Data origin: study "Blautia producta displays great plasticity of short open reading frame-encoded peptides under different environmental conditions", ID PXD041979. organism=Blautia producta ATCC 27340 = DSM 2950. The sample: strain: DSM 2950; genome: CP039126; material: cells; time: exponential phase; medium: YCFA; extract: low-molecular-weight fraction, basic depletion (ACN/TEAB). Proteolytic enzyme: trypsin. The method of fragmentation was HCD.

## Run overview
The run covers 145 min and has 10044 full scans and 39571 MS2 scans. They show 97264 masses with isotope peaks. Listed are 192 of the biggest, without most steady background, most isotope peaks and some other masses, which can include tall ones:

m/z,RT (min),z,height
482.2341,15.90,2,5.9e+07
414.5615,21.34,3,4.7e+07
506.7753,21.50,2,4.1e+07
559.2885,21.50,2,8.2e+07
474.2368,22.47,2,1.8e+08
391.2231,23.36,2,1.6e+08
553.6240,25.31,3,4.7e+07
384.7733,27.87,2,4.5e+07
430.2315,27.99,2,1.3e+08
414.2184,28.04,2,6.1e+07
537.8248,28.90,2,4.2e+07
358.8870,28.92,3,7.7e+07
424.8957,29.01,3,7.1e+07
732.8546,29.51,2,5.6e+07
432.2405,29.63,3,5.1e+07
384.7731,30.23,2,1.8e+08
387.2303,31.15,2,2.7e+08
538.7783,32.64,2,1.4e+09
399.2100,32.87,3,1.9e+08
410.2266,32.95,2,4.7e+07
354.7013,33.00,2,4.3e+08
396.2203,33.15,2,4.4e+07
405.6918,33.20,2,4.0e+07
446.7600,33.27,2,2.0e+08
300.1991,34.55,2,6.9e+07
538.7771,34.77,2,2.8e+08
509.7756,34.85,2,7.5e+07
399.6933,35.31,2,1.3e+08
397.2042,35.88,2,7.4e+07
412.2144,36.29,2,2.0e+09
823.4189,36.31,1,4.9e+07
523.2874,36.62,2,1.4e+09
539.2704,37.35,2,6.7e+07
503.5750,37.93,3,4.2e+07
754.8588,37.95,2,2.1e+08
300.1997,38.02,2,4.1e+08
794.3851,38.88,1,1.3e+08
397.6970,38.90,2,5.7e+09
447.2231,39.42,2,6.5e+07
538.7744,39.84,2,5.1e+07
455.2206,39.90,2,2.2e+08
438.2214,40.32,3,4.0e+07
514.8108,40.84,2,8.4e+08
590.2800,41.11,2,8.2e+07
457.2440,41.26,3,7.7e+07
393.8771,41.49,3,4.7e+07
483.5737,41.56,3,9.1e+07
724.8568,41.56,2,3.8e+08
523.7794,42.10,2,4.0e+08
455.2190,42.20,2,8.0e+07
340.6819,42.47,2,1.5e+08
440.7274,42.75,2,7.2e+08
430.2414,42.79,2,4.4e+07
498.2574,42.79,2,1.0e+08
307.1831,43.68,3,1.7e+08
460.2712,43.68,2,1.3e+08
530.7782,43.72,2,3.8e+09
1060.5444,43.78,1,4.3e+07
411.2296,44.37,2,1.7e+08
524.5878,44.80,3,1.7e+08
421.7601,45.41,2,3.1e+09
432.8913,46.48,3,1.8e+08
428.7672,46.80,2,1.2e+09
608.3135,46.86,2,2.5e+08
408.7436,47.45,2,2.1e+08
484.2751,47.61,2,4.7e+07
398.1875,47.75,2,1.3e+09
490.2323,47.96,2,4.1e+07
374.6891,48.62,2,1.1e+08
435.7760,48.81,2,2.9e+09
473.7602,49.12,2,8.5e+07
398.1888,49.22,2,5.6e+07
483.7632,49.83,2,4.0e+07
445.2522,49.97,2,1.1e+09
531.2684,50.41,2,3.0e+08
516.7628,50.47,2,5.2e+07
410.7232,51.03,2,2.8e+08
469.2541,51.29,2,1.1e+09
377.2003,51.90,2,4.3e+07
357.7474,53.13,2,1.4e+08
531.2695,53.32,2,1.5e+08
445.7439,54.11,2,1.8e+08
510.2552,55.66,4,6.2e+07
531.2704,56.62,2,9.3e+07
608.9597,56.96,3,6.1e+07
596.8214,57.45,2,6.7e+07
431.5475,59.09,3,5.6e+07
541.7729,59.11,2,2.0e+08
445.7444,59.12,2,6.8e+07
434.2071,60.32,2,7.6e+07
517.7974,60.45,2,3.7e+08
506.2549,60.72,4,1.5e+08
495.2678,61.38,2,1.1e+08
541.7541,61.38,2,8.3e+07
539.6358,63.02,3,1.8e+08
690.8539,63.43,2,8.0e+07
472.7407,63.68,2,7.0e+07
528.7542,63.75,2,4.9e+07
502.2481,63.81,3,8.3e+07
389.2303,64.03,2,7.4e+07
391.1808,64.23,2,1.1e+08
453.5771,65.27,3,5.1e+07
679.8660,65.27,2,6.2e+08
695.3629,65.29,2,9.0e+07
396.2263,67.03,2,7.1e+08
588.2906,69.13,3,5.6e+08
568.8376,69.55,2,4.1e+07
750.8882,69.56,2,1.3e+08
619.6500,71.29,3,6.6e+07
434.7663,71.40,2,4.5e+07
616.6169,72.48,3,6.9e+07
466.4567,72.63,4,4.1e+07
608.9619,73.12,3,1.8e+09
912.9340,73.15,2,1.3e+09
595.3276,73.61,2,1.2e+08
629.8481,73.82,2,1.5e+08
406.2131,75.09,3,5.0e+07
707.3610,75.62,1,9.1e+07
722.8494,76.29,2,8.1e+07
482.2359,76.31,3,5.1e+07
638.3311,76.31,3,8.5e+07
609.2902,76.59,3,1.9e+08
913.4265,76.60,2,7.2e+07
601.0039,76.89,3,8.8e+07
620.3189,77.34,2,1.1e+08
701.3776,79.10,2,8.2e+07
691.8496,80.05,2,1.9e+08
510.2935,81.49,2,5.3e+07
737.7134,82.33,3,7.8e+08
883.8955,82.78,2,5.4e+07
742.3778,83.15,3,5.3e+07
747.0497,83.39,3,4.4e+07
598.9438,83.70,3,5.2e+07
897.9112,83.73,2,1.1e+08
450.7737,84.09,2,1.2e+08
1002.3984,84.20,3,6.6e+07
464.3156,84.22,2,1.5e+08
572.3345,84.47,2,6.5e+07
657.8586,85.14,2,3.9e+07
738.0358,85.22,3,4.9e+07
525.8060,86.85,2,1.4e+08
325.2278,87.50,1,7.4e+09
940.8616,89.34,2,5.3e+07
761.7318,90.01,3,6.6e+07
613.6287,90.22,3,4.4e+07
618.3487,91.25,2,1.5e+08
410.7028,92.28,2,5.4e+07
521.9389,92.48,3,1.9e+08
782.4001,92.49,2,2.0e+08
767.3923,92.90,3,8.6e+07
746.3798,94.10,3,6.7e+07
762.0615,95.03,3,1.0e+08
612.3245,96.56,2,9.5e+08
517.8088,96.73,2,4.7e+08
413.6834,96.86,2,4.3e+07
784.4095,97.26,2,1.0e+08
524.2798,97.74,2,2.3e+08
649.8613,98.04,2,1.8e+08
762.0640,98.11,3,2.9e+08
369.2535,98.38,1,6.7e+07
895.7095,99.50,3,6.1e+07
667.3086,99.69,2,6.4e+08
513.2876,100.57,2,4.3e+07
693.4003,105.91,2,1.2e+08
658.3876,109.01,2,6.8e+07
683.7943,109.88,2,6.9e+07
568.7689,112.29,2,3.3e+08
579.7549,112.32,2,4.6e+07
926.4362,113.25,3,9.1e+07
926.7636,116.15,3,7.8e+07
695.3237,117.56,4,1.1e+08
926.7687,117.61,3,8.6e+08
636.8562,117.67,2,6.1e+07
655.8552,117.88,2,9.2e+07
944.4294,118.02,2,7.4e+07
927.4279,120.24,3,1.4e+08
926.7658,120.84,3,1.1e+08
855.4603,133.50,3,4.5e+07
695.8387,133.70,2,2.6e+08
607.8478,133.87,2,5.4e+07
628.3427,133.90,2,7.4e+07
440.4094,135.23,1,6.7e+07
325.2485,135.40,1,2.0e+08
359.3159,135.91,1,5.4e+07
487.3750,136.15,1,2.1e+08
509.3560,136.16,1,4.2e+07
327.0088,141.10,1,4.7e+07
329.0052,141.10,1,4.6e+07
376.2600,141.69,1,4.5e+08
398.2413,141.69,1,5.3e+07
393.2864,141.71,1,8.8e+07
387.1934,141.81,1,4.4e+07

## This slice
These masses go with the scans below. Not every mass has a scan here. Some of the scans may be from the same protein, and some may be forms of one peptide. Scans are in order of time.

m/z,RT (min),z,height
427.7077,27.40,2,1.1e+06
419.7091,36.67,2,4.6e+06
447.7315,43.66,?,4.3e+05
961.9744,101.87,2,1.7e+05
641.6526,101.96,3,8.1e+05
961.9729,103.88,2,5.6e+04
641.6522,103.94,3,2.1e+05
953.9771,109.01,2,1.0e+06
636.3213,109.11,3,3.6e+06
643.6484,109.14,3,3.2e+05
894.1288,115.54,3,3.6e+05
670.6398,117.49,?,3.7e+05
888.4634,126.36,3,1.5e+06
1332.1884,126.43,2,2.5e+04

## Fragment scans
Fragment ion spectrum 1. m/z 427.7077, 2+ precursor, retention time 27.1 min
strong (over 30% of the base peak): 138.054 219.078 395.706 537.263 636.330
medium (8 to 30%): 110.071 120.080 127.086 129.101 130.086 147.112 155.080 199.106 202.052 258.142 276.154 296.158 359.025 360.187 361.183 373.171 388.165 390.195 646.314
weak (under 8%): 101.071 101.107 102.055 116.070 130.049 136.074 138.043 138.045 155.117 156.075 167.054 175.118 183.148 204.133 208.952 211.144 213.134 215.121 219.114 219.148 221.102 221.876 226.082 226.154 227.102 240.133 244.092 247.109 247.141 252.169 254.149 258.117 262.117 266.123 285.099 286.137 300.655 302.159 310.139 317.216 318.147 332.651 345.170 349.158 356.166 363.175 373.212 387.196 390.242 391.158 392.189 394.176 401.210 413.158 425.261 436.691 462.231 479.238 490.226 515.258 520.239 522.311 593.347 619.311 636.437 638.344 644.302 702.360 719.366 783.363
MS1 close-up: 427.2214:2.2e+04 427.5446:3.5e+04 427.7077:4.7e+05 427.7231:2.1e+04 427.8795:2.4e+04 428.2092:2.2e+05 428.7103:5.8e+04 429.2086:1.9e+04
Peak assignments: 147.112 -> y1+ +K, 276.154 -> y2+ +E, 390.195 -> y3+ +N, 537.263 -> y4+ +F, 636.330 -> y5+ +V, 783.363 -> y6+ +M[+15.9949], 392.189 -> y6++, 219.078 -> b2+ +AM[+15.9949], 318.147 -> b3+ +V, 129.101 -> y1-H2O+, 130.086 -> y1-NH3+, 258.142 -> y2-H2O+, 373.171 -> y3-NH3+, 520.239 -> y4-NH3+, 619.311 -> y5-NH3+, 719.366 -> y6-CH4SO+, 360.187 -> y6-CH4SO++, 155.080 -> b2-CH4SO+, 254.149 -> b3-CH4SO+, 515.258 -> b5-CH4SO+, 644.302 -> b6-CH4SO+, 395.706 -> precursor-CH4SO++, 361.183 -> VFN internal, 391.158 -> FNE internal, 394.176 -> M[+15.9949]VF internal, 490.226 -> VFNE internal, 101.107 -> imm K, 102.055 -> imm E, 120.080 -> imm F
Interpretation: AM[+15.9949]VFNEK
Assignment confidence: secure, 99%

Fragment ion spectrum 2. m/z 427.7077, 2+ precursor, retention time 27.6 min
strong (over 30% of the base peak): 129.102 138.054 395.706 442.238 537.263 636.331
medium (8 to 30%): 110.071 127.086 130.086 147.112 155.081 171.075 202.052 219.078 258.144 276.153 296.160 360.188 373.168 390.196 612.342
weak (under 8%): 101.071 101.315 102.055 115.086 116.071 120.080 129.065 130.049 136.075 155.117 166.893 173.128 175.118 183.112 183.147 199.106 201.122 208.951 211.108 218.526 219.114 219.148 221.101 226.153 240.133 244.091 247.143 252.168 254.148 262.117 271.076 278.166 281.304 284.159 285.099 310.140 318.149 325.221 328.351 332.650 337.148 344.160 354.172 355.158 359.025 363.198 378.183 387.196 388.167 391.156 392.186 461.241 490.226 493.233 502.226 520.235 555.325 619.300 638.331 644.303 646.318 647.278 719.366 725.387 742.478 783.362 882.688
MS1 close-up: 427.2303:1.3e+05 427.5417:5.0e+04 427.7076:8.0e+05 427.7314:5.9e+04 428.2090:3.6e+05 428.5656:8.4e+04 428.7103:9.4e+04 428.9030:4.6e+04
Same precursor as scan 1 and at about the same time. The peaks in common include scan 1's b3+, y1+, y2+, y3+, y4+, y5+, y6+ and y6++.
Peak assignments: 147.112 -> y1+ +K, 276.153 -> y2+ +E, 390.196 -> y3+ +N, 537.263 -> y4+ +F, 636.331 -> y5+ +V, 783.362 -> y6+ +M[+15.9949], 392.186 -> y6++, 219.078 -> b2+ +AM[+15.9949], 318.149 -> b3+ +V, 129.102 -> y1-H2O+, 130.086 -> y1-NH3+, 258.144 -> y2-H2O+, 373.168 -> y3-NH3+, 520.235 -> y4-NH3+, 619.300 -> y5-NH3+, 719.366 -> y6-CH4SO+, 360.188 -> y6-CH4SO++, 155.081 -> b2-CH4SO+, 254.148 -> b3-CH4SO+, 644.303 -> b6-CH4SO+, 395.706 -> precursor-CH4SO++, 391.156 -> FNE internal, 490.226 -> VFNE internal, 102.055 -> imm E, 120.080 -> imm F
Interpretation: AM[+15.9949]VFNEK
Assignment confidence: secure, 99%

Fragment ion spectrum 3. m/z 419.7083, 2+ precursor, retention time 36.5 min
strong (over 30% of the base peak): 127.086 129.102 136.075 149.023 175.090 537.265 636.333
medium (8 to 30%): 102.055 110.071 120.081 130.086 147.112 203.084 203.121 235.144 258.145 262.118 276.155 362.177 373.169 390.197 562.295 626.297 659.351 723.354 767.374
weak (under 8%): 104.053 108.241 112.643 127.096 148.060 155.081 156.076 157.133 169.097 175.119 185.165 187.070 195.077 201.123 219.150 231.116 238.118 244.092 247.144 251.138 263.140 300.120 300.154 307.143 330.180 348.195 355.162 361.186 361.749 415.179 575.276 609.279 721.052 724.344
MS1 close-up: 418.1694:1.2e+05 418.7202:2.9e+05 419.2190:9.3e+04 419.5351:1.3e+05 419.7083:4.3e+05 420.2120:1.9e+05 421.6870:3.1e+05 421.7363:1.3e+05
Relative to scan 1, the neutral mass is about 16.00 Da lighter. The peaks in common include that scan's y1+, y2+, y3+, y4+ and y5+. Shifted by that mass: scan 1's b2+ to 203.084, y6+ to 767.374.
Peak assignments: 147.112 -> y1+ +K, 276.155 -> y2+ +E, 390.197 -> y3+ +N, 537.265 -> y4+ +F, 636.333 -> y5+ +V, 767.374 -> y6+ +M, 203.084 -> b2+ +AM, 129.102 -> y1-H2O+, 130.086 -> y1-NH3+, 258.145 -> y2-H2O+, 373.169 -> y3-NH3+, 175.090 -> a2+, 361.186 -> VFN internal, 102.055 -> imm E, 104.053 -> imm M, 120.081 -> imm F
Interpretation: AMVFNEK
Assignment confidence: secure, 99%

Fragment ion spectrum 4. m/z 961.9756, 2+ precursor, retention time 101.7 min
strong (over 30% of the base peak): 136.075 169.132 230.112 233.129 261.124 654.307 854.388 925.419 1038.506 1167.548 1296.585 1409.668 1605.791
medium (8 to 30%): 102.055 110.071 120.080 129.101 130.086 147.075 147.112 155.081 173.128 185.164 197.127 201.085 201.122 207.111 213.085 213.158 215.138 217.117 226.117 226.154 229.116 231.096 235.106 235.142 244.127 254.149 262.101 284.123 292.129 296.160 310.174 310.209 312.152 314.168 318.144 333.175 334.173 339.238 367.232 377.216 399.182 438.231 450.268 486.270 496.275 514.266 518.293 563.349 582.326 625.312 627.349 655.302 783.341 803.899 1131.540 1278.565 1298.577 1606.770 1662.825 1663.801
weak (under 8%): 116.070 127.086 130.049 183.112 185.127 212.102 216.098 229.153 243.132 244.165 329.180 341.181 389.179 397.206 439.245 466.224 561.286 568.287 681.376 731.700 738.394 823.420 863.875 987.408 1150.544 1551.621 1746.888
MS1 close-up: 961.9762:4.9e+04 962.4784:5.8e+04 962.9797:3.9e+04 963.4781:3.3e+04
Peak assignments: 147.112 -> y1+ +K, 310.174 -> y2+ +Y, 438.231 -> y4+ +GA, 654.307 -> y6+ +SE, 783.341 -> y7+ +E, 854.388 -> y8+ +A, 925.419 -> y9+ +A, 1038.506 -> y10+ +I, 1167.548 -> y11+ +E, 1296.585 -> y12+ +E, 1409.668 -> y13+ +I, 1605.791 -> y15+ +PV, 1662.825 -> y16+ +G, 261.124 -> b2+ +M[+15.9949]L, 318.144 -> b3+ +G, 514.266 -> b5+ +PV, 627.349 -> b6+ +I, 129.101 -> y1-H2O+, 130.086 -> y1-NH3+, 1278.565 -> y12-H2O+, 197.127 -> b2-CH4SO+, 254.149 -> b3-CH4SO+, 450.268 -> b5-CH4SO+, 563.349 -> b6-CH4SO+, 233.129 -> a2+, 486.270 -> a5+, 127.086 -> GP-CO internal, 155.081 -> GP internal, 185.127 -> IA internal, 185.164 -> VI-CO internal, 201.085 -> AE internal, 207.111 -> AY-CO internal, 213.158 -> VI internal, 215.138 -> IE-CO internal, 235.106 -> AY internal, 243.132 -> IE internal, 292.129 -> GAY internal, 296.160 -> EIA-H2O internal, 310.209 -> PVI internal, 314.168 -> EIA internal, 367.232 -> LGPV internal, 681.376 -> PVIEEI internal, 102.055 -> imm E, 136.075 -> imm Y
Interpretation: M[+15.9949]LGPVIEEIAAESEGAYK
Assignment confidence: secure, 99%

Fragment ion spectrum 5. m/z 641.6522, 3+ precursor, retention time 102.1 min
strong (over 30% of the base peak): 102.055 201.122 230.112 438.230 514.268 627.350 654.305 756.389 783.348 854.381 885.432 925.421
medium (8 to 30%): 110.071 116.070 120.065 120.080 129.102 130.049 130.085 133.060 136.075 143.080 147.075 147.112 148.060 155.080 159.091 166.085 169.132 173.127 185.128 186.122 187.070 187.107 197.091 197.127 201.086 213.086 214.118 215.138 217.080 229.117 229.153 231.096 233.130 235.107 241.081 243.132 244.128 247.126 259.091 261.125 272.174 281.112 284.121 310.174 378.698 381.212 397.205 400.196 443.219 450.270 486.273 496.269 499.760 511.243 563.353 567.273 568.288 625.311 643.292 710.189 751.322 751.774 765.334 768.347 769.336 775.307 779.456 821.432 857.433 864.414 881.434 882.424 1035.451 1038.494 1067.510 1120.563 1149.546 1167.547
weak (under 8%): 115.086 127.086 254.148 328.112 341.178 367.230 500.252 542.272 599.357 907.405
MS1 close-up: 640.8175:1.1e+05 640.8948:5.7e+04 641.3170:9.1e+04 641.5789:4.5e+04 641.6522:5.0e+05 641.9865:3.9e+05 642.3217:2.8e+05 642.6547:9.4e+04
Same neutral mass as scan 4, at another charge and at about the same time. Recurring here: that scan's y2+, y4+, y6+, y7+, y8+, y9+, y10+ and y11+.
Peak assignments: 147.112 -> y1+ +K, 310.174 -> y2+ +Y, 381.212 -> y3+ +A, 438.230 -> y4+ +G, 567.273 -> y5+ +E, 654.305 -> y6+ +S, 783.348 -> y7+ +E, 854.381 -> y8+ +A, 925.421 -> y9+ +A, 1038.494 -> y10+ +I, 1167.547 -> y11+ +E, 261.125 -> b2+ +M[+15.9949]L, 514.268 -> b5+ +GPV, 627.350 -> b6+ +I, 756.389 -> b7+ +E, 885.432 -> b8+ +E, 129.102 -> y1-H2O+, 130.085 -> y1-NH3+, 147.075 -> y2-NH3++, 765.334 -> y7-H2O+, 907.405 -> y9-H2O+, 511.243 -> y10-NH3++, 1149.546 -> y11-H2O+, 197.127 -> b2-CH4SO+, 254.148 -> b3-CH4SO+, 450.270 -> b5-CH4SO+, 563.353 -> b6-CH4SO+, 821.432 -> b8-CH4SO+, 233.130 -> a2+, 486.273 -> a5+, 599.357 -> a6+, 857.433 -> a8+, 367.230 -> LGPV internal, 102.055 -> imm E, 136.075 -> imm Y
Interpretation: M[+15.9949]LGPVIEEIAAESEGAYK
Assignment confidence: secure, 99%

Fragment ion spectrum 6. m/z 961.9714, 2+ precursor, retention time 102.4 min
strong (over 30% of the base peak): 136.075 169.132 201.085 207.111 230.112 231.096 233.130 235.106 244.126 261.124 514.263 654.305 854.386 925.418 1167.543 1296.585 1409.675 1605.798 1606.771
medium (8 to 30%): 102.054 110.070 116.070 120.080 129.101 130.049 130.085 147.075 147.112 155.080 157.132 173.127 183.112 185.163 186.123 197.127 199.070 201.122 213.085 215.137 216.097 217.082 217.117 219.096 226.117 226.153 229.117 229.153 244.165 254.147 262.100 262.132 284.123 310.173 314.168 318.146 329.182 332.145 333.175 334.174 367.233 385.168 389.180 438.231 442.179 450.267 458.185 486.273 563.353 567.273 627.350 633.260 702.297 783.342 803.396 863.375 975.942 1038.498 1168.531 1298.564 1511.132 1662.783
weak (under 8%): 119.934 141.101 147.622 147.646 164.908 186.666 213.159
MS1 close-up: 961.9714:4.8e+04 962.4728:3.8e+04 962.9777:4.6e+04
The same neutral mass as scan 5, in a different charge state and at about the same time. Shared peaks include scan 5's y4+, y5+, y6+, y7+, y8+, y9+, y10+ and y11+.
Peak assignments: 147.112 -> y1+ +K, 310.173 -> y2+ +Y, 438.231 -> y4+ +GA, 567.273 -> y5+ +E, 654.305 -> y6+ +S, 783.342 -> y7+ +E, 854.386 -> y8+ +A, 925.418 -> y9+ +A, 1038.498 -> y10+ +I, 1167.543 -> y11+ +E, 1296.585 -> y12+ +E, 1409.675 -> y13+ +I, 1605.798 -> y15+ +PV, 803.396 -> y15++, 261.124 -> b2+ +M[+15.9949]L, 318.146 -> b3+ +G, 514.263 -> b5+ +PV, 627.350 -> b6+ +I, 129.101 -> y1-H2O+, 130.085 -> y1-NH3+, 197.127 -> b2-CH4SO+, 254.147 -> b3-CH4SO+, 450.267 -> b5-CH4SO+, 563.353 -> b6-CH4SO+, 233.130 -> a2+, 486.273 -> a5+, 314.168 -> EIA internal, 367.233 -> LGPV internal, 102.054 -> imm E, 136.075 -> imm Y
Interpretation: M[+15.9949]LGPVIEEIAAESEGAYK
Assignment confidence: secure, 99%

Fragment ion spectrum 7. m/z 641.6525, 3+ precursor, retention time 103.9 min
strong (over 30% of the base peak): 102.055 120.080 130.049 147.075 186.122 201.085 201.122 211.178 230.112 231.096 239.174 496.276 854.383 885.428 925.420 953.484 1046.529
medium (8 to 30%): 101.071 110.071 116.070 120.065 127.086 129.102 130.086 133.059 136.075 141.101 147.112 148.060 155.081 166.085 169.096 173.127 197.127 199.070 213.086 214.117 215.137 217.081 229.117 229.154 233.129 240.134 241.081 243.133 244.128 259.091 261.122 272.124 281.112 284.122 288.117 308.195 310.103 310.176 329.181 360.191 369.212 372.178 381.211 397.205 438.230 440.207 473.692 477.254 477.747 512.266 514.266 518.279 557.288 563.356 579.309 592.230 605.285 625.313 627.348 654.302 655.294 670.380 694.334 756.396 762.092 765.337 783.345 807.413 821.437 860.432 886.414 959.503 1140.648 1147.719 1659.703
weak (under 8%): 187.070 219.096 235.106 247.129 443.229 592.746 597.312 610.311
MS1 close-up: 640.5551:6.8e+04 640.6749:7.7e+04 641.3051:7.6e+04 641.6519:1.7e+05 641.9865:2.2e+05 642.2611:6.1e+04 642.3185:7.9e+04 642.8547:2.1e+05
Same precursor as scan 5, but 2 min later. Recurring here: that scan's y1+, y2+, y3+, y4+, y6+, y7+, y8+ and y9+.
Peak assignments: 147.112 -> y1+ +K, 310.176 -> y2+ +Y, 381.211 -> y3+ +A, 438.230 -> y4+ +G, 654.302 -> y6+ +SE, 783.345 -> y7+ +E, 854.383 -> y8+ +A, 925.420 -> y9+ +A, 261.122 -> b2+ +M[+15.9949]L, 514.266 -> b5+ +GPV, 627.348 -> b6+ +I, 756.396 -> b7+ +E, 885.428 -> b8+ +E, 129.102 -> y1-H2O+, 130.086 -> y1-NH3+, 147.075 -> y2-NH3++, 765.337 -> y7-H2O+, 197.127 -> b2-CH4SO+, 821.437 -> b8-CH4SO+, 233.129 -> a2+, 272.124 -> AAE internal, 288.117 -> AES internal, 102.055 -> imm E, 136.075 -> imm Y
Interpretation: M[+15.9949]LGPVIEEIAAESEGAYK
Assignment confidence: secure, 99%

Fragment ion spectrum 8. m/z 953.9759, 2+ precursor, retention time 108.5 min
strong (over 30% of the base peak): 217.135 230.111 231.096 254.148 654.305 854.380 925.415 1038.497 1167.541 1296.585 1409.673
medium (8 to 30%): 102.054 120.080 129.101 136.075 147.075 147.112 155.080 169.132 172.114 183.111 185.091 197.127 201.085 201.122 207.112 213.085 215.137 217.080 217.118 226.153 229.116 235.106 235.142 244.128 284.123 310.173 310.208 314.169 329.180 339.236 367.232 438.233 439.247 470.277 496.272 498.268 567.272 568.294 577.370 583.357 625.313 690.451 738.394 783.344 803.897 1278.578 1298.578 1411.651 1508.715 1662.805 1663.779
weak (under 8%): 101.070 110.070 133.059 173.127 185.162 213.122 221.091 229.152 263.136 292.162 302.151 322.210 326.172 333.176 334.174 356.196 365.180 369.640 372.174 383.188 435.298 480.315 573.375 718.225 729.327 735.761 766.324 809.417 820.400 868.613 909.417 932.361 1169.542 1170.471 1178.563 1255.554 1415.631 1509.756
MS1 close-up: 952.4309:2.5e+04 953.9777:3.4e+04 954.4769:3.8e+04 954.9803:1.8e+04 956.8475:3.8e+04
Against scan 6, this peptide measures about 15.99 Da lighter. The peaks in common include that scan's y6+, y7+, y8+, y9+, y10+, y11+, y12+ and y13+. Moved by the same mass: that scan's b3+ to 302.151, b5+ to 498.268.
Peak assignments: 147.112 -> y1+ +K, 310.173 -> y2+ +Y, 438.233 -> y4+ +GA, 567.272 -> y5+ +E, 654.305 -> y6+ +S, 783.344 -> y7+ +E, 854.380 -> y8+ +A, 925.415 -> y9+ +A, 1038.497 -> y10+ +I, 1167.541 -> y11+ +E, 1296.585 -> y12+ +E, 1409.673 -> y13+ +I, 1662.805 -> y16+ +GPV, 302.151 -> b3+ +MLG, 498.268 -> b5+ +PV, 129.101 -> y1-H2O+, 292.162 -> y2-H2O+, 766.324 -> y7-NH3+, 1278.578 -> y12-H2O+, 1508.715 -> b15-H2O+, 217.135 -> a2+, 470.277 -> a5+, 254.148 -> GPV internal, 310.208 -> PVI internal, 314.169 -> EIA internal, 367.232 -> LGPV internal, 372.174 -> IEE internal, 439.247 -> PVIE internal, 568.294 -> PVIEE internal, 102.054 -> imm E, 136.075 -> imm Y
Interpretation: MLGPVIEEIAAESEGAYK
Assignment confidence: secure, 99%

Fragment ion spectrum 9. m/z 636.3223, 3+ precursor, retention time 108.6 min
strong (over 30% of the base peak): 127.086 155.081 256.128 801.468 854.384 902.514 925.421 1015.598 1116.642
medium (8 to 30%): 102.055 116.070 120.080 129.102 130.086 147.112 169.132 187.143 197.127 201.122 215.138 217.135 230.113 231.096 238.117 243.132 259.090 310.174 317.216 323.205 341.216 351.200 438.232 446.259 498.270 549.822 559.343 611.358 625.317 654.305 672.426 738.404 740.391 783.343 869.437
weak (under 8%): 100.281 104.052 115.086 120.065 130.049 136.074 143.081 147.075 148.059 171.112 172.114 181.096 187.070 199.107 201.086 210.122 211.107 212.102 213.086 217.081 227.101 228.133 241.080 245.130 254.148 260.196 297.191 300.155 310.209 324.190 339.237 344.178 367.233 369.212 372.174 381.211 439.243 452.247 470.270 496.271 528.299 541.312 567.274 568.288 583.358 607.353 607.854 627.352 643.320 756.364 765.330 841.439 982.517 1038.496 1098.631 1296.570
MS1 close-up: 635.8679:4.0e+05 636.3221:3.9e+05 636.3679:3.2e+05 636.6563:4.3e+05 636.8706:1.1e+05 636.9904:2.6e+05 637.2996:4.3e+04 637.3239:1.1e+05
Same neutral mass as scan 8, at another charge and at about the same time. The peaks in common include scan 8's y2+, y4+, y5+, y6+, y7+, y8+, y9+ and y10+.
Peak assignments: 147.112 -> y1+ +K, 310.174 -> y2+ +Y, 381.211 -> y3+ +A, 438.232 -> y4+ +G, 567.274 -> y5+ +E, 654.305 -> y6+ +S, 783.343 -> y7+ +E, 854.384 -> y8+ +A, 925.421 -> y9+ +A, 1038.496 -> y10+ +I, 245.130 -> b2+ +ML, 498.270 -> b5+ +GPV, 611.358 -> b6+ +I, 740.391 -> b7+ +E, 869.437 -> b8+ +E, 982.517 -> b9+ +I, 129.102 -> y1-H2O+, 130.086 -> y1-NH3+, 147.075 -> y2-NH3++, 211.107 -> y4-NH3++, 765.330 -> y7-H2O+, 217.135 -> a2+, 583.358 -> a6+, 841.439 -> a8+, 254.148 -> GPV internal, 310.209 -> PVI internal, 367.233 -> LGPV internal, 372.174 -> IEE internal, 102.055 -> imm E, 104.052 -> imm M, 136.074 -> imm Y
Interpretation: MLGPVIEEIAAESEGAYK
Assignment confidence: secure, 99%

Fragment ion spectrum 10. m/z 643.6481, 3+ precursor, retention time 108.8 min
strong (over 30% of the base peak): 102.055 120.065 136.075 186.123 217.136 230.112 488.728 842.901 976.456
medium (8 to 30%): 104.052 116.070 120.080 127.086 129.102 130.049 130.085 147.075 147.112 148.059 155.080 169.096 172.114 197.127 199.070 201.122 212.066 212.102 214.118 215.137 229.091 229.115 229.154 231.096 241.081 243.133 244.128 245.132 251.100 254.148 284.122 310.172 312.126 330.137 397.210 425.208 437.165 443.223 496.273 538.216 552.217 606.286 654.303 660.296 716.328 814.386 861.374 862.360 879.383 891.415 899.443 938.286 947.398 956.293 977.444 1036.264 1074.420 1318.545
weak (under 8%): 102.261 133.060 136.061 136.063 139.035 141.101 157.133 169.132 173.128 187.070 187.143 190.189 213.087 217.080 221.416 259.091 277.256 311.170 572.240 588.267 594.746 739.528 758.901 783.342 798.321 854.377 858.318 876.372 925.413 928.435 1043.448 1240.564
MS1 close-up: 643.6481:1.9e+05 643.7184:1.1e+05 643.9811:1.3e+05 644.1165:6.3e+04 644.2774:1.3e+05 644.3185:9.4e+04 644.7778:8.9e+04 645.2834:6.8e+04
Relative to scan 9, the neutral mass is about 21.98 Da heavier. Recurring here: that scan's b2+, y1+, y2+, y6+, y7+, y8+ and y9+. Shifted by that mass: scan 9's b8+ to 891.415.
Peak assignments: 147.112 -> y1+ +K, 310.172 -> y2+ +Y, 654.303 -> y6+, 783.342 -> y7+ +E, 854.377 -> y8+ +A, 925.413 -> y9+ +A, 1318.545 -> y12+ +E[+21.9819]EI, 716.328 -> y13++ +I, 814.386 -> y15++ +PV, 842.901 -> y16++ +G, 899.443 -> y17++ +L, 245.132 -> b2+ +ML, 891.415 -> b8+, 129.102 -> y1-H2O+, 130.085 -> y1-NH3+, 147.075 -> y2-NH3++, 217.136 -> a2+, 254.148 -> GPV internal, 102.055 -> imm E, 104.052 -> imm M, 136.075 -> imm Y
Interpretation: MLGPVIEEIAAESEGAYK and a sodium ion in place of a proton (+21.982 Da), position not fixed by the fragments
Assignment confidence: favoured, 75%
Not ruled out: something else [outside chance, 25%]

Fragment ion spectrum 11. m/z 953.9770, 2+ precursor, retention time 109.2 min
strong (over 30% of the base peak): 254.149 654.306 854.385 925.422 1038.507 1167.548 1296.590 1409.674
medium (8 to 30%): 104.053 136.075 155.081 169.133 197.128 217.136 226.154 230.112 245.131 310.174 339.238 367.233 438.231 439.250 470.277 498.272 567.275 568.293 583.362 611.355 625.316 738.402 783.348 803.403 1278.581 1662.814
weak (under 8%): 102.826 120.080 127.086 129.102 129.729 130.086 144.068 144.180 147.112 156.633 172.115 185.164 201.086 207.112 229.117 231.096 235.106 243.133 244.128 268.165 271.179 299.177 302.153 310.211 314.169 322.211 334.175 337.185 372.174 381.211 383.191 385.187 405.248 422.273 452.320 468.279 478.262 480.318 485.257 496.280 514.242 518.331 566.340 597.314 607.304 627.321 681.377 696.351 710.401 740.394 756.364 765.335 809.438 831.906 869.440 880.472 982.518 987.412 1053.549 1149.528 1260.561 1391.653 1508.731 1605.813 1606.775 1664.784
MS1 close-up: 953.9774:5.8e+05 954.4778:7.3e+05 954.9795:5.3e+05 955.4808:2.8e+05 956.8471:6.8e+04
The same precursor as scan 8. Shared peaks include that scan's y7+, y8+, y9+, y10+, y11+, y12+, y13+ and y16+.
Peak assignments: 147.112 -> y1+ +K, 310.174 -> y2+ +Y, 381.211 -> y3+ +A, 438.231 -> y4+ +G, 567.275 -> y5+ +E, 654.306 -> y6+ +S, 783.348 -> y7+ +E, 854.385 -> y8+ +A, 925.422 -> y9+ +A, 1038.507 -> y10+ +I, 1167.548 -> y11+ +E, 1296.590 -> y12+ +E, 1409.674 -> y13+ +I, 1508.731 -> y14+ +V, 803.403 -> y15++ +P, 1662.814 -> y16+ +G, 831.906 -> y16++, 245.131 -> b2+ +ML, 302.153 -> b3+ +G, 498.272 -> b5+ +PV, 611.355 -> b6+ +I, 740.394 -> b7+ +E, 869.440 -> b8+ +E, 982.518 -> b9+ +I, 129.102 -> y1-H2O+, 130.086 -> y1-NH3+, 765.335 -> y7-H2O+, 1149.528 -> y11-H2O+, 1278.581 -> y12-H2O+, 1391.653 -> y13-H2O+, 217.136 -> a2+, 470.277 -> a5+, 583.362 -> a6+, 127.086 -> GP-CO internal, 155.081 -> GP internal, 169.133 -> PV-CO internal, 197.128 -> PV internal, 201.086 -> AE internal, 207.112 -> AY-CO internal, 235.106 -> AY internal, 243.133 -> IE internal, 254.149 -> GPV internal, 268.165 -> LGP internal, 310.211 -> PVI internal, 314.169 -> EIA internal, 367.233 -> LGPV internal, 372.174 -> IEE internal, 439.250 -> PVIE internal, 485.257 -> IEEI internal, 568.293 -> PVIEE internal, 681.377 -> PVIEEI internal, 104.053 -> imm M, 136.075 -> imm Y
Interpretation: MLGPVIEEIAAESEGAYK
Assignment confidence: secure, 99%

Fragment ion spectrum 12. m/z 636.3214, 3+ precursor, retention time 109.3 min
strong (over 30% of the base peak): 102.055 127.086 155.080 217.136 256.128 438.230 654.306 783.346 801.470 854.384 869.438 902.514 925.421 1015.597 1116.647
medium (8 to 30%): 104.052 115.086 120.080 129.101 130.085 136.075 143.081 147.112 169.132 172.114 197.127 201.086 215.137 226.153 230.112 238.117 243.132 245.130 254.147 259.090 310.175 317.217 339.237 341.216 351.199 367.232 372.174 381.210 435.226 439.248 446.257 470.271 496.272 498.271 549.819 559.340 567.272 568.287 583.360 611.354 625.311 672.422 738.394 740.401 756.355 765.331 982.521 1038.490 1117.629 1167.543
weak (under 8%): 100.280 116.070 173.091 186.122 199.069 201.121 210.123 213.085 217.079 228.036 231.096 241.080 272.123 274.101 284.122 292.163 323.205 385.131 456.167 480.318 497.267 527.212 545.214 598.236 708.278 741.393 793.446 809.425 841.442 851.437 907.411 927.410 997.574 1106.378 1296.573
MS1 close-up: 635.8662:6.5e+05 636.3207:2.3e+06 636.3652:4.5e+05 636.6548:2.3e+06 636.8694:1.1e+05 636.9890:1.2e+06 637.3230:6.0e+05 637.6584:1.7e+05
Same precursor as scan 9. The peaks in common include scan 9's y2+, y3+, y4+, y5+, y6+, y7+, y8+ and y9+.
Peak assignments: 147.112 -> y1+ +K, 310.175 -> y2+ +Y, 381.210 -> y3+ +A, 438.230 -> y4+ +G, 567.272 -> y5+ +E, 654.306 -> y6+ +S, 783.346 -> y7+ +E, 854.384 -> y8+ +A, 925.421 -> y9+ +A, 1167.543 -> y11+ +EI, 245.130 -> b2+ +ML, 498.271 -> b5+ +GPV, 611.354 -> b6+ +I, 740.401 -> b7+ +E, 869.438 -> b8+ +E, 982.521 -> b9+ +I, 129.101 -> y1-H2O+, 130.085 -> y1-NH3+, 292.163 -> y2-H2O+, 765.331 -> y7-H2O+, 907.411 -> y9-H2O+, 217.136 -> a2+, 583.360 -> a6+, 841.442 -> a8+, 115.086 -> AA-CO internal, 127.086 -> GP-CO internal, 143.081 -> AA internal, 155.080 -> GP internal, 169.132 -> PV-CO internal, 173.091 -> AE-CO internal, 197.127 -> PV internal, 199.069 -> ES-H2O internal, 201.086 -> AE internal, 215.137 -> IE-CO internal, 217.079 -> ES internal, 231.096 -> EE-CO internal, 241.080 -> EE-H2O internal, 243.132 -> IE internal, 254.147 -> GPV internal, 259.090 -> EE internal, 272.123 -> AAE internal, 274.101 -> SEG internal, 367.232 -> LGPV internal, 372.174 -> IEE internal, 102.055 -> imm E, 104.052 -> imm M, 136.075 -> imm Y
Interpretation: MLGPVIEEIAAESEGAYK
Assignment confidence: secure, 99%

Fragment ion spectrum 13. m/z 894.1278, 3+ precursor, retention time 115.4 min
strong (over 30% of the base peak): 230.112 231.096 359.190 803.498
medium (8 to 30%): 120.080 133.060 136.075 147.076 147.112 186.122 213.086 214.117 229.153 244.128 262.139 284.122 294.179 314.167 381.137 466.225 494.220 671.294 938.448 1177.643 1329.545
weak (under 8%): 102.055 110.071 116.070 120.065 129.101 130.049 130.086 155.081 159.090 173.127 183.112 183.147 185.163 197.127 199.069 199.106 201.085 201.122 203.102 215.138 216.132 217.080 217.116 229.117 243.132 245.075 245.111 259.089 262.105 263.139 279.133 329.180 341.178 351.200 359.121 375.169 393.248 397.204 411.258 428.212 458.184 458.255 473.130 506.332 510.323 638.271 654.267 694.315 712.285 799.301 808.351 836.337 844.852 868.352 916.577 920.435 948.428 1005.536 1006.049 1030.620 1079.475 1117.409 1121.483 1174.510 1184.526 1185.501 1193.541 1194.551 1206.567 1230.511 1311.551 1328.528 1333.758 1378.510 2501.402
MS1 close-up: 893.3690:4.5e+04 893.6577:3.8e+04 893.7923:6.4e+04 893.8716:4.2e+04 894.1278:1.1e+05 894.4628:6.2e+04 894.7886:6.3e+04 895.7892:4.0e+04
Peak assignments: 147.112 -> y1+ +K, 294.179 -> y2+ +F, 393.248 -> y3+ +V, 197.127 -> y3++, 506.332 -> y4+ +L, 803.498 -> y7+ +PTV, 916.577 -> y8+ +I, 1030.620 -> y9+ +N, 1177.643 -> y10+ +M[+15.9949], 1333.758 -> y12+ +GV, 214.117 -> b2+ +VN, 428.212 -> b4+ +VD, 671.294 -> b6+ +EN, 938.448 -> b9+ +PGL, 129.101 -> y1-H2O+, 130.086 -> y1-NH3+, 654.267 -> b6-NH3+, 920.435 -> b9-H2O+, 186.122 -> a2+, 329.180 -> GLAS internal, 359.190 -> LASS internal, 375.169 -> M[+15.9949]NI internal, 411.258 -> IPTV internal, 458.184 -> NVDE internal, 510.323 -> PTVLV internal, 102.055 -> imm E, 120.080 -> imm F, 136.075 -> imm Y
Interpretation: VNVDENPGLASSYGVM[+15.9949]NIPTVLVFK via the M+1 peak
Assignment confidence: secure, 99%

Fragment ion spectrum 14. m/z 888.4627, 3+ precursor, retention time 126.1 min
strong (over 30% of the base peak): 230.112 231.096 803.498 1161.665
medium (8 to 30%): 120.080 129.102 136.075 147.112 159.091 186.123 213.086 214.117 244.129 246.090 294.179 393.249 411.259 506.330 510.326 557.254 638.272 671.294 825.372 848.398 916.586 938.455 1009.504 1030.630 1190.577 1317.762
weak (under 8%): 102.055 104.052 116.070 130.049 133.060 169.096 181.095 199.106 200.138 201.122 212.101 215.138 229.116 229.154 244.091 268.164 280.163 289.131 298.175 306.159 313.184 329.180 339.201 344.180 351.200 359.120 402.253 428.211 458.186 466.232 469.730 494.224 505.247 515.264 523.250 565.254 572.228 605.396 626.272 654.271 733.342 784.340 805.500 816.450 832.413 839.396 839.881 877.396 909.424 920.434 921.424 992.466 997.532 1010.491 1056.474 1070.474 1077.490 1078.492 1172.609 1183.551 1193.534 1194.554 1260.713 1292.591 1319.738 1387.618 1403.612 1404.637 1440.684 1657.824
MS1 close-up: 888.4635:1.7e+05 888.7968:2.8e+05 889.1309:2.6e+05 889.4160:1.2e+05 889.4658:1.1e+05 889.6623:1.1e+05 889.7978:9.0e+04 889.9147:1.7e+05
Peak assignments: 147.112 -> y1+ +K, 294.179 -> y2+ +F, 393.249 -> y3+ +V, 506.330 -> y4+ +L, 605.396 -> y5+ +V, 803.498 -> y7+ +PT, 402.253 -> y7++, 916.586 -> y8+ +I, 1030.630 -> y9+ +N, 1161.665 -> y10+ +M, 1260.713 -> y11+ +V, 1317.762 -> y12+ +G, 214.117 -> b2+ +VN, 313.184 -> b3+ +V, 428.211 -> b4+ +D, 557.254 -> b5+ +E, 671.294 -> b6+ +N, 825.372 -> b8+ +PG, 938.455 -> b9+ +L, 1009.504 -> b10+ +A, 1183.551 -> b12+ +SS, 129.102 -> y1-H2O+, 654.271 -> b6-NH3+, 920.434 -> b9-H2O+, 921.424 -> b9-NH3+, 992.466 -> b10-NH3+, 1078.492 -> b11-H2O+, 186.123 -> a2+, 181.095 -> PT-H2O internal, 199.106 -> PT internal, 201.122 -> TV internal, 212.101 -> NP internal, 244.091 -> EN internal, 246.090 -> MN internal, 268.164 -> PGL internal, 280.163 -> PTV-H2O internal, 298.175 -> PTV internal, 329.180 -> GLAS internal, 339.201 -> PGLA internal, 359.120 -> DEN internal, 411.259 -> IPTV internal, 458.186 -> NVDE internal, 510.326 -> PTVLV internal, 102.055 -> imm E, 104.052 -> imm M, 120.080 -> imm F, 136.075 -> imm Y
Interpretation: VNVDENPGLASSYGVMNIPTVLVFK
Assignment confidence: secure, 99%

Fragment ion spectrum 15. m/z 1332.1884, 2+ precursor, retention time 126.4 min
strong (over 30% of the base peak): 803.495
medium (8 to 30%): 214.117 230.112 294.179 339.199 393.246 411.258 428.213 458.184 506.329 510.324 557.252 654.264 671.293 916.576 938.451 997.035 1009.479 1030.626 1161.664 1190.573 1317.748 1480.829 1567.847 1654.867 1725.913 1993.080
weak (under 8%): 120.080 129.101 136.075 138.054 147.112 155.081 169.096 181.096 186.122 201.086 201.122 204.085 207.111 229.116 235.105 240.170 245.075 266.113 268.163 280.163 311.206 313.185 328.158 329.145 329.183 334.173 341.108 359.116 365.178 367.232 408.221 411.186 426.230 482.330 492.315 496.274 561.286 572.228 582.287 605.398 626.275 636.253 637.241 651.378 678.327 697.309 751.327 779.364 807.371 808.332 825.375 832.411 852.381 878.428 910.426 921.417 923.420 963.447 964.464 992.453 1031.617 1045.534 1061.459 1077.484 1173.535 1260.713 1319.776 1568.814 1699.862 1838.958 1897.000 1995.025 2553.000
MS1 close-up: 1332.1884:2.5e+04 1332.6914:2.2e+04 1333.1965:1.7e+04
Same neutral mass as scan 14, in a different charge state and at about the same time. The peaks in common include that scan's y3+, y4+, y5+, y7+, y8+, y9+, y10+ and y12+.
Peak assignments: 147.112 -> y1+ +K, 294.179 -> y2+ +F, 393.246 -> y3+ +V, 506.329 -> y4+ +L, 605.398 -> y5+ +V, 803.495 -> y7+ +PT, 916.576 -> y8+ +I, 1030.626 -> y9+ +N, 1161.664 -> y10+ +M, 1317.748 -> y12+ +GV, 1480.829 -> y13+ +Y, 1567.847 -> y14+ +S, 1654.867 -> y15+ +S, 1725.913 -> y16+ +A, 1993.080 -> y19+ +PGL, 997.035 -> y19++, 214.117 -> b2+ +VN, 313.185 -> b3+ +V, 428.213 -> b4+ +D, 557.252 -> b5+ +E, 671.293 -> b6+ +N, 825.375 -> b8+ +PG, 938.451 -> b9+ +L, 1009.479 -> b10+ +A, 129.101 -> y1-H2O+, 1045.534 -> y20-NH3++, 411.186 -> b4-NH3+, 654.264 -> b6-NH3+, 751.327 -> b7-NH3+, 808.332 -> b8-NH3+, 921.417 -> b9-NH3+, 992.453 -> b10-NH3+, 186.122 -> a2+, 155.081 -> PG internal, 201.122 -> TV internal, 245.075 -> DE internal, 268.163 -> PGL internal, 329.145 -> NVD internal, 339.199 -> PGLA internal, 341.108 -> DEN-H2O internal, 359.116 -> DEN internal, 411.258 -> IPTV internal, 426.230 -> NIPT internal, 458.184 -> NVDE internal, 510.324 -> PTVLV internal, 120.080 -> imm F, 136.075 -> imm Y
Interpretation: VNVDENPGLASSYGVMNIPTVLVFK
Assignment confidence: secure, 99%

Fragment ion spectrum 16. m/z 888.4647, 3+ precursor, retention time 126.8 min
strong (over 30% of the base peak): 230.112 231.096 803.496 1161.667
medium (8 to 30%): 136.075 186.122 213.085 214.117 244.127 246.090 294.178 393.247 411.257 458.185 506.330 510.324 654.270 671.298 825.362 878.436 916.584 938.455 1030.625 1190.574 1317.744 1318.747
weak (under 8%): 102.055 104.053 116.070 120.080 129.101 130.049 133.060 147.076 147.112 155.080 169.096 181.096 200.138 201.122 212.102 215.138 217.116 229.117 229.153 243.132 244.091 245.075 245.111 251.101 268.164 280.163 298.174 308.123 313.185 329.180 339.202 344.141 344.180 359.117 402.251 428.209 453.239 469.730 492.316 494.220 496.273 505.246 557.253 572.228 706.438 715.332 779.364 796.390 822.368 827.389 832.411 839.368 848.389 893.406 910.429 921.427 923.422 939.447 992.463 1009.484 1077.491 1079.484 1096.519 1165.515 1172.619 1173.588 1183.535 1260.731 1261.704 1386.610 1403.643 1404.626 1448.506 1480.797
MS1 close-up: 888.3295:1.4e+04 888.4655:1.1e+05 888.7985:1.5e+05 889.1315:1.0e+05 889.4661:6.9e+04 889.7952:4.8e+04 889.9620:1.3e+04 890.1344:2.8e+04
Same precursor as scan 14. The peaks in common include scan 14's y4+, y7+, y7++, y8+, y9+, y10+, y11+ and y12+.
Peak assignments: 147.112 -> y1+ +K, 294.178 -> y2+ +F, 393.247 -> y3+ +V, 506.330 -> y4+ +L, 706.438 -> y6+ +TV, 803.496 -> y7+ +P, 402.251 -> y7++, 916.584 -> y8+ +I, 1030.625 -> y9+ +N, 1161.667 -> y10+ +M, 1260.731 -> y11+ +V, 1317.744 -> y12+ +G, 1480.797 -> y13+ +Y, 214.117 -> b2+ +VN, 313.185 -> b3+ +V, 428.209 -> b4+ +D, 557.253 -> b5+ +E, 671.298 -> b6+ +N, 825.362 -> b8+ +PG, 938.455 -> b9+ +L, 1009.484 -> b10+ +A, 1096.519 -> b11+ +S, 1183.535 -> b12+ +S, 1403.643 -> b14+ +YG, 129.101 -> y1-H2O+, 654.270 -> b6-NH3+, 921.427 -> b9-NH3+, 992.463 -> b10-NH3+, 1079.484 -> b11-NH3+, 1386.610 -> b14-NH3+, 186.122 -> a2+, 155.080 -> PG internal, 201.122 -> TV internal, 212.102 -> NP internal, 244.091 -> EN internal, 245.075 -> DE internal, 246.090 -> MN internal, 251.101 -> SY internal, 268.164 -> PGL internal, 280.163 -> PTV-H2O internal, 298.174 -> PTV internal, 308.123 -> SYG internal, 329.180 -> GLAS internal, 339.202 -> PGLA internal, 344.141 -> VDE internal, 359.117 -> DEN internal, 411.257 -> IPTV internal, 458.185 -> NVDE internal, 510.324 -> PTVLV internal, 102.055 -> imm E, 104.053 -> imm M, 120.080 -> imm F, 136.075 -> imm Y, 1318.747 -> y12+ 13C
Interpretation: VNVDENPGLASSYGVMNIPTVLVFK
Assignment confidence: secure, 99%

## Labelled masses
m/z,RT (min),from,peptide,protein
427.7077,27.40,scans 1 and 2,AM[+15.9949]VFNEK,trxA
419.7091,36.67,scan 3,AMVFNEK,trxA
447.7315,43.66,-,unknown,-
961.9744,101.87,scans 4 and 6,M[+15.9949]LGPVIEEIAAESEGAYK,trxA
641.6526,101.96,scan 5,M[+15.9949]LGPVIEEIAAESEGAYK,trxA
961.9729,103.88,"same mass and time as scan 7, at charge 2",M[+15.9949]LGPVIEEIAAESEGAYK,trxA
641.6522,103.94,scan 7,M[+15.9949]LGPVIEEIAAESEGAYK,trxA
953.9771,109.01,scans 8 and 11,MLGPVIEEIAAESEGAYK,trxA
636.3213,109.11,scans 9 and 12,MLGPVIEEIAAESEGAYK,trxA
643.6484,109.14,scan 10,MLGPVIEEIAAESEGAYK + a sodium ion in place of a proton (+21.982 Da) (site open) (uncertain),"trxA, if the peptide is right"
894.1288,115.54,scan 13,VNVDENPGLASSYGVM[+15.9949]NIPTVLVFK via the M+1 peak,trxA
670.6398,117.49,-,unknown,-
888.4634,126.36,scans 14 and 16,VNVDENPGLASSYGVMNIPTVLVFK,trxA
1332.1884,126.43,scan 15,VNVDENPGLASSYGVMNIPTVLVFK,trxA

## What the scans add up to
- Scans 1, 2, 3, 4, 5, 6, 7, 8, 9, 11, 12, 13, 14, 15 and 16: 3 peptides of Thioredoxin (trxA, A0ABX6J4H9). These scans cover residues 2-8, 35-52 and 56-80 of its 102 residues. Scan 10 may belong here too.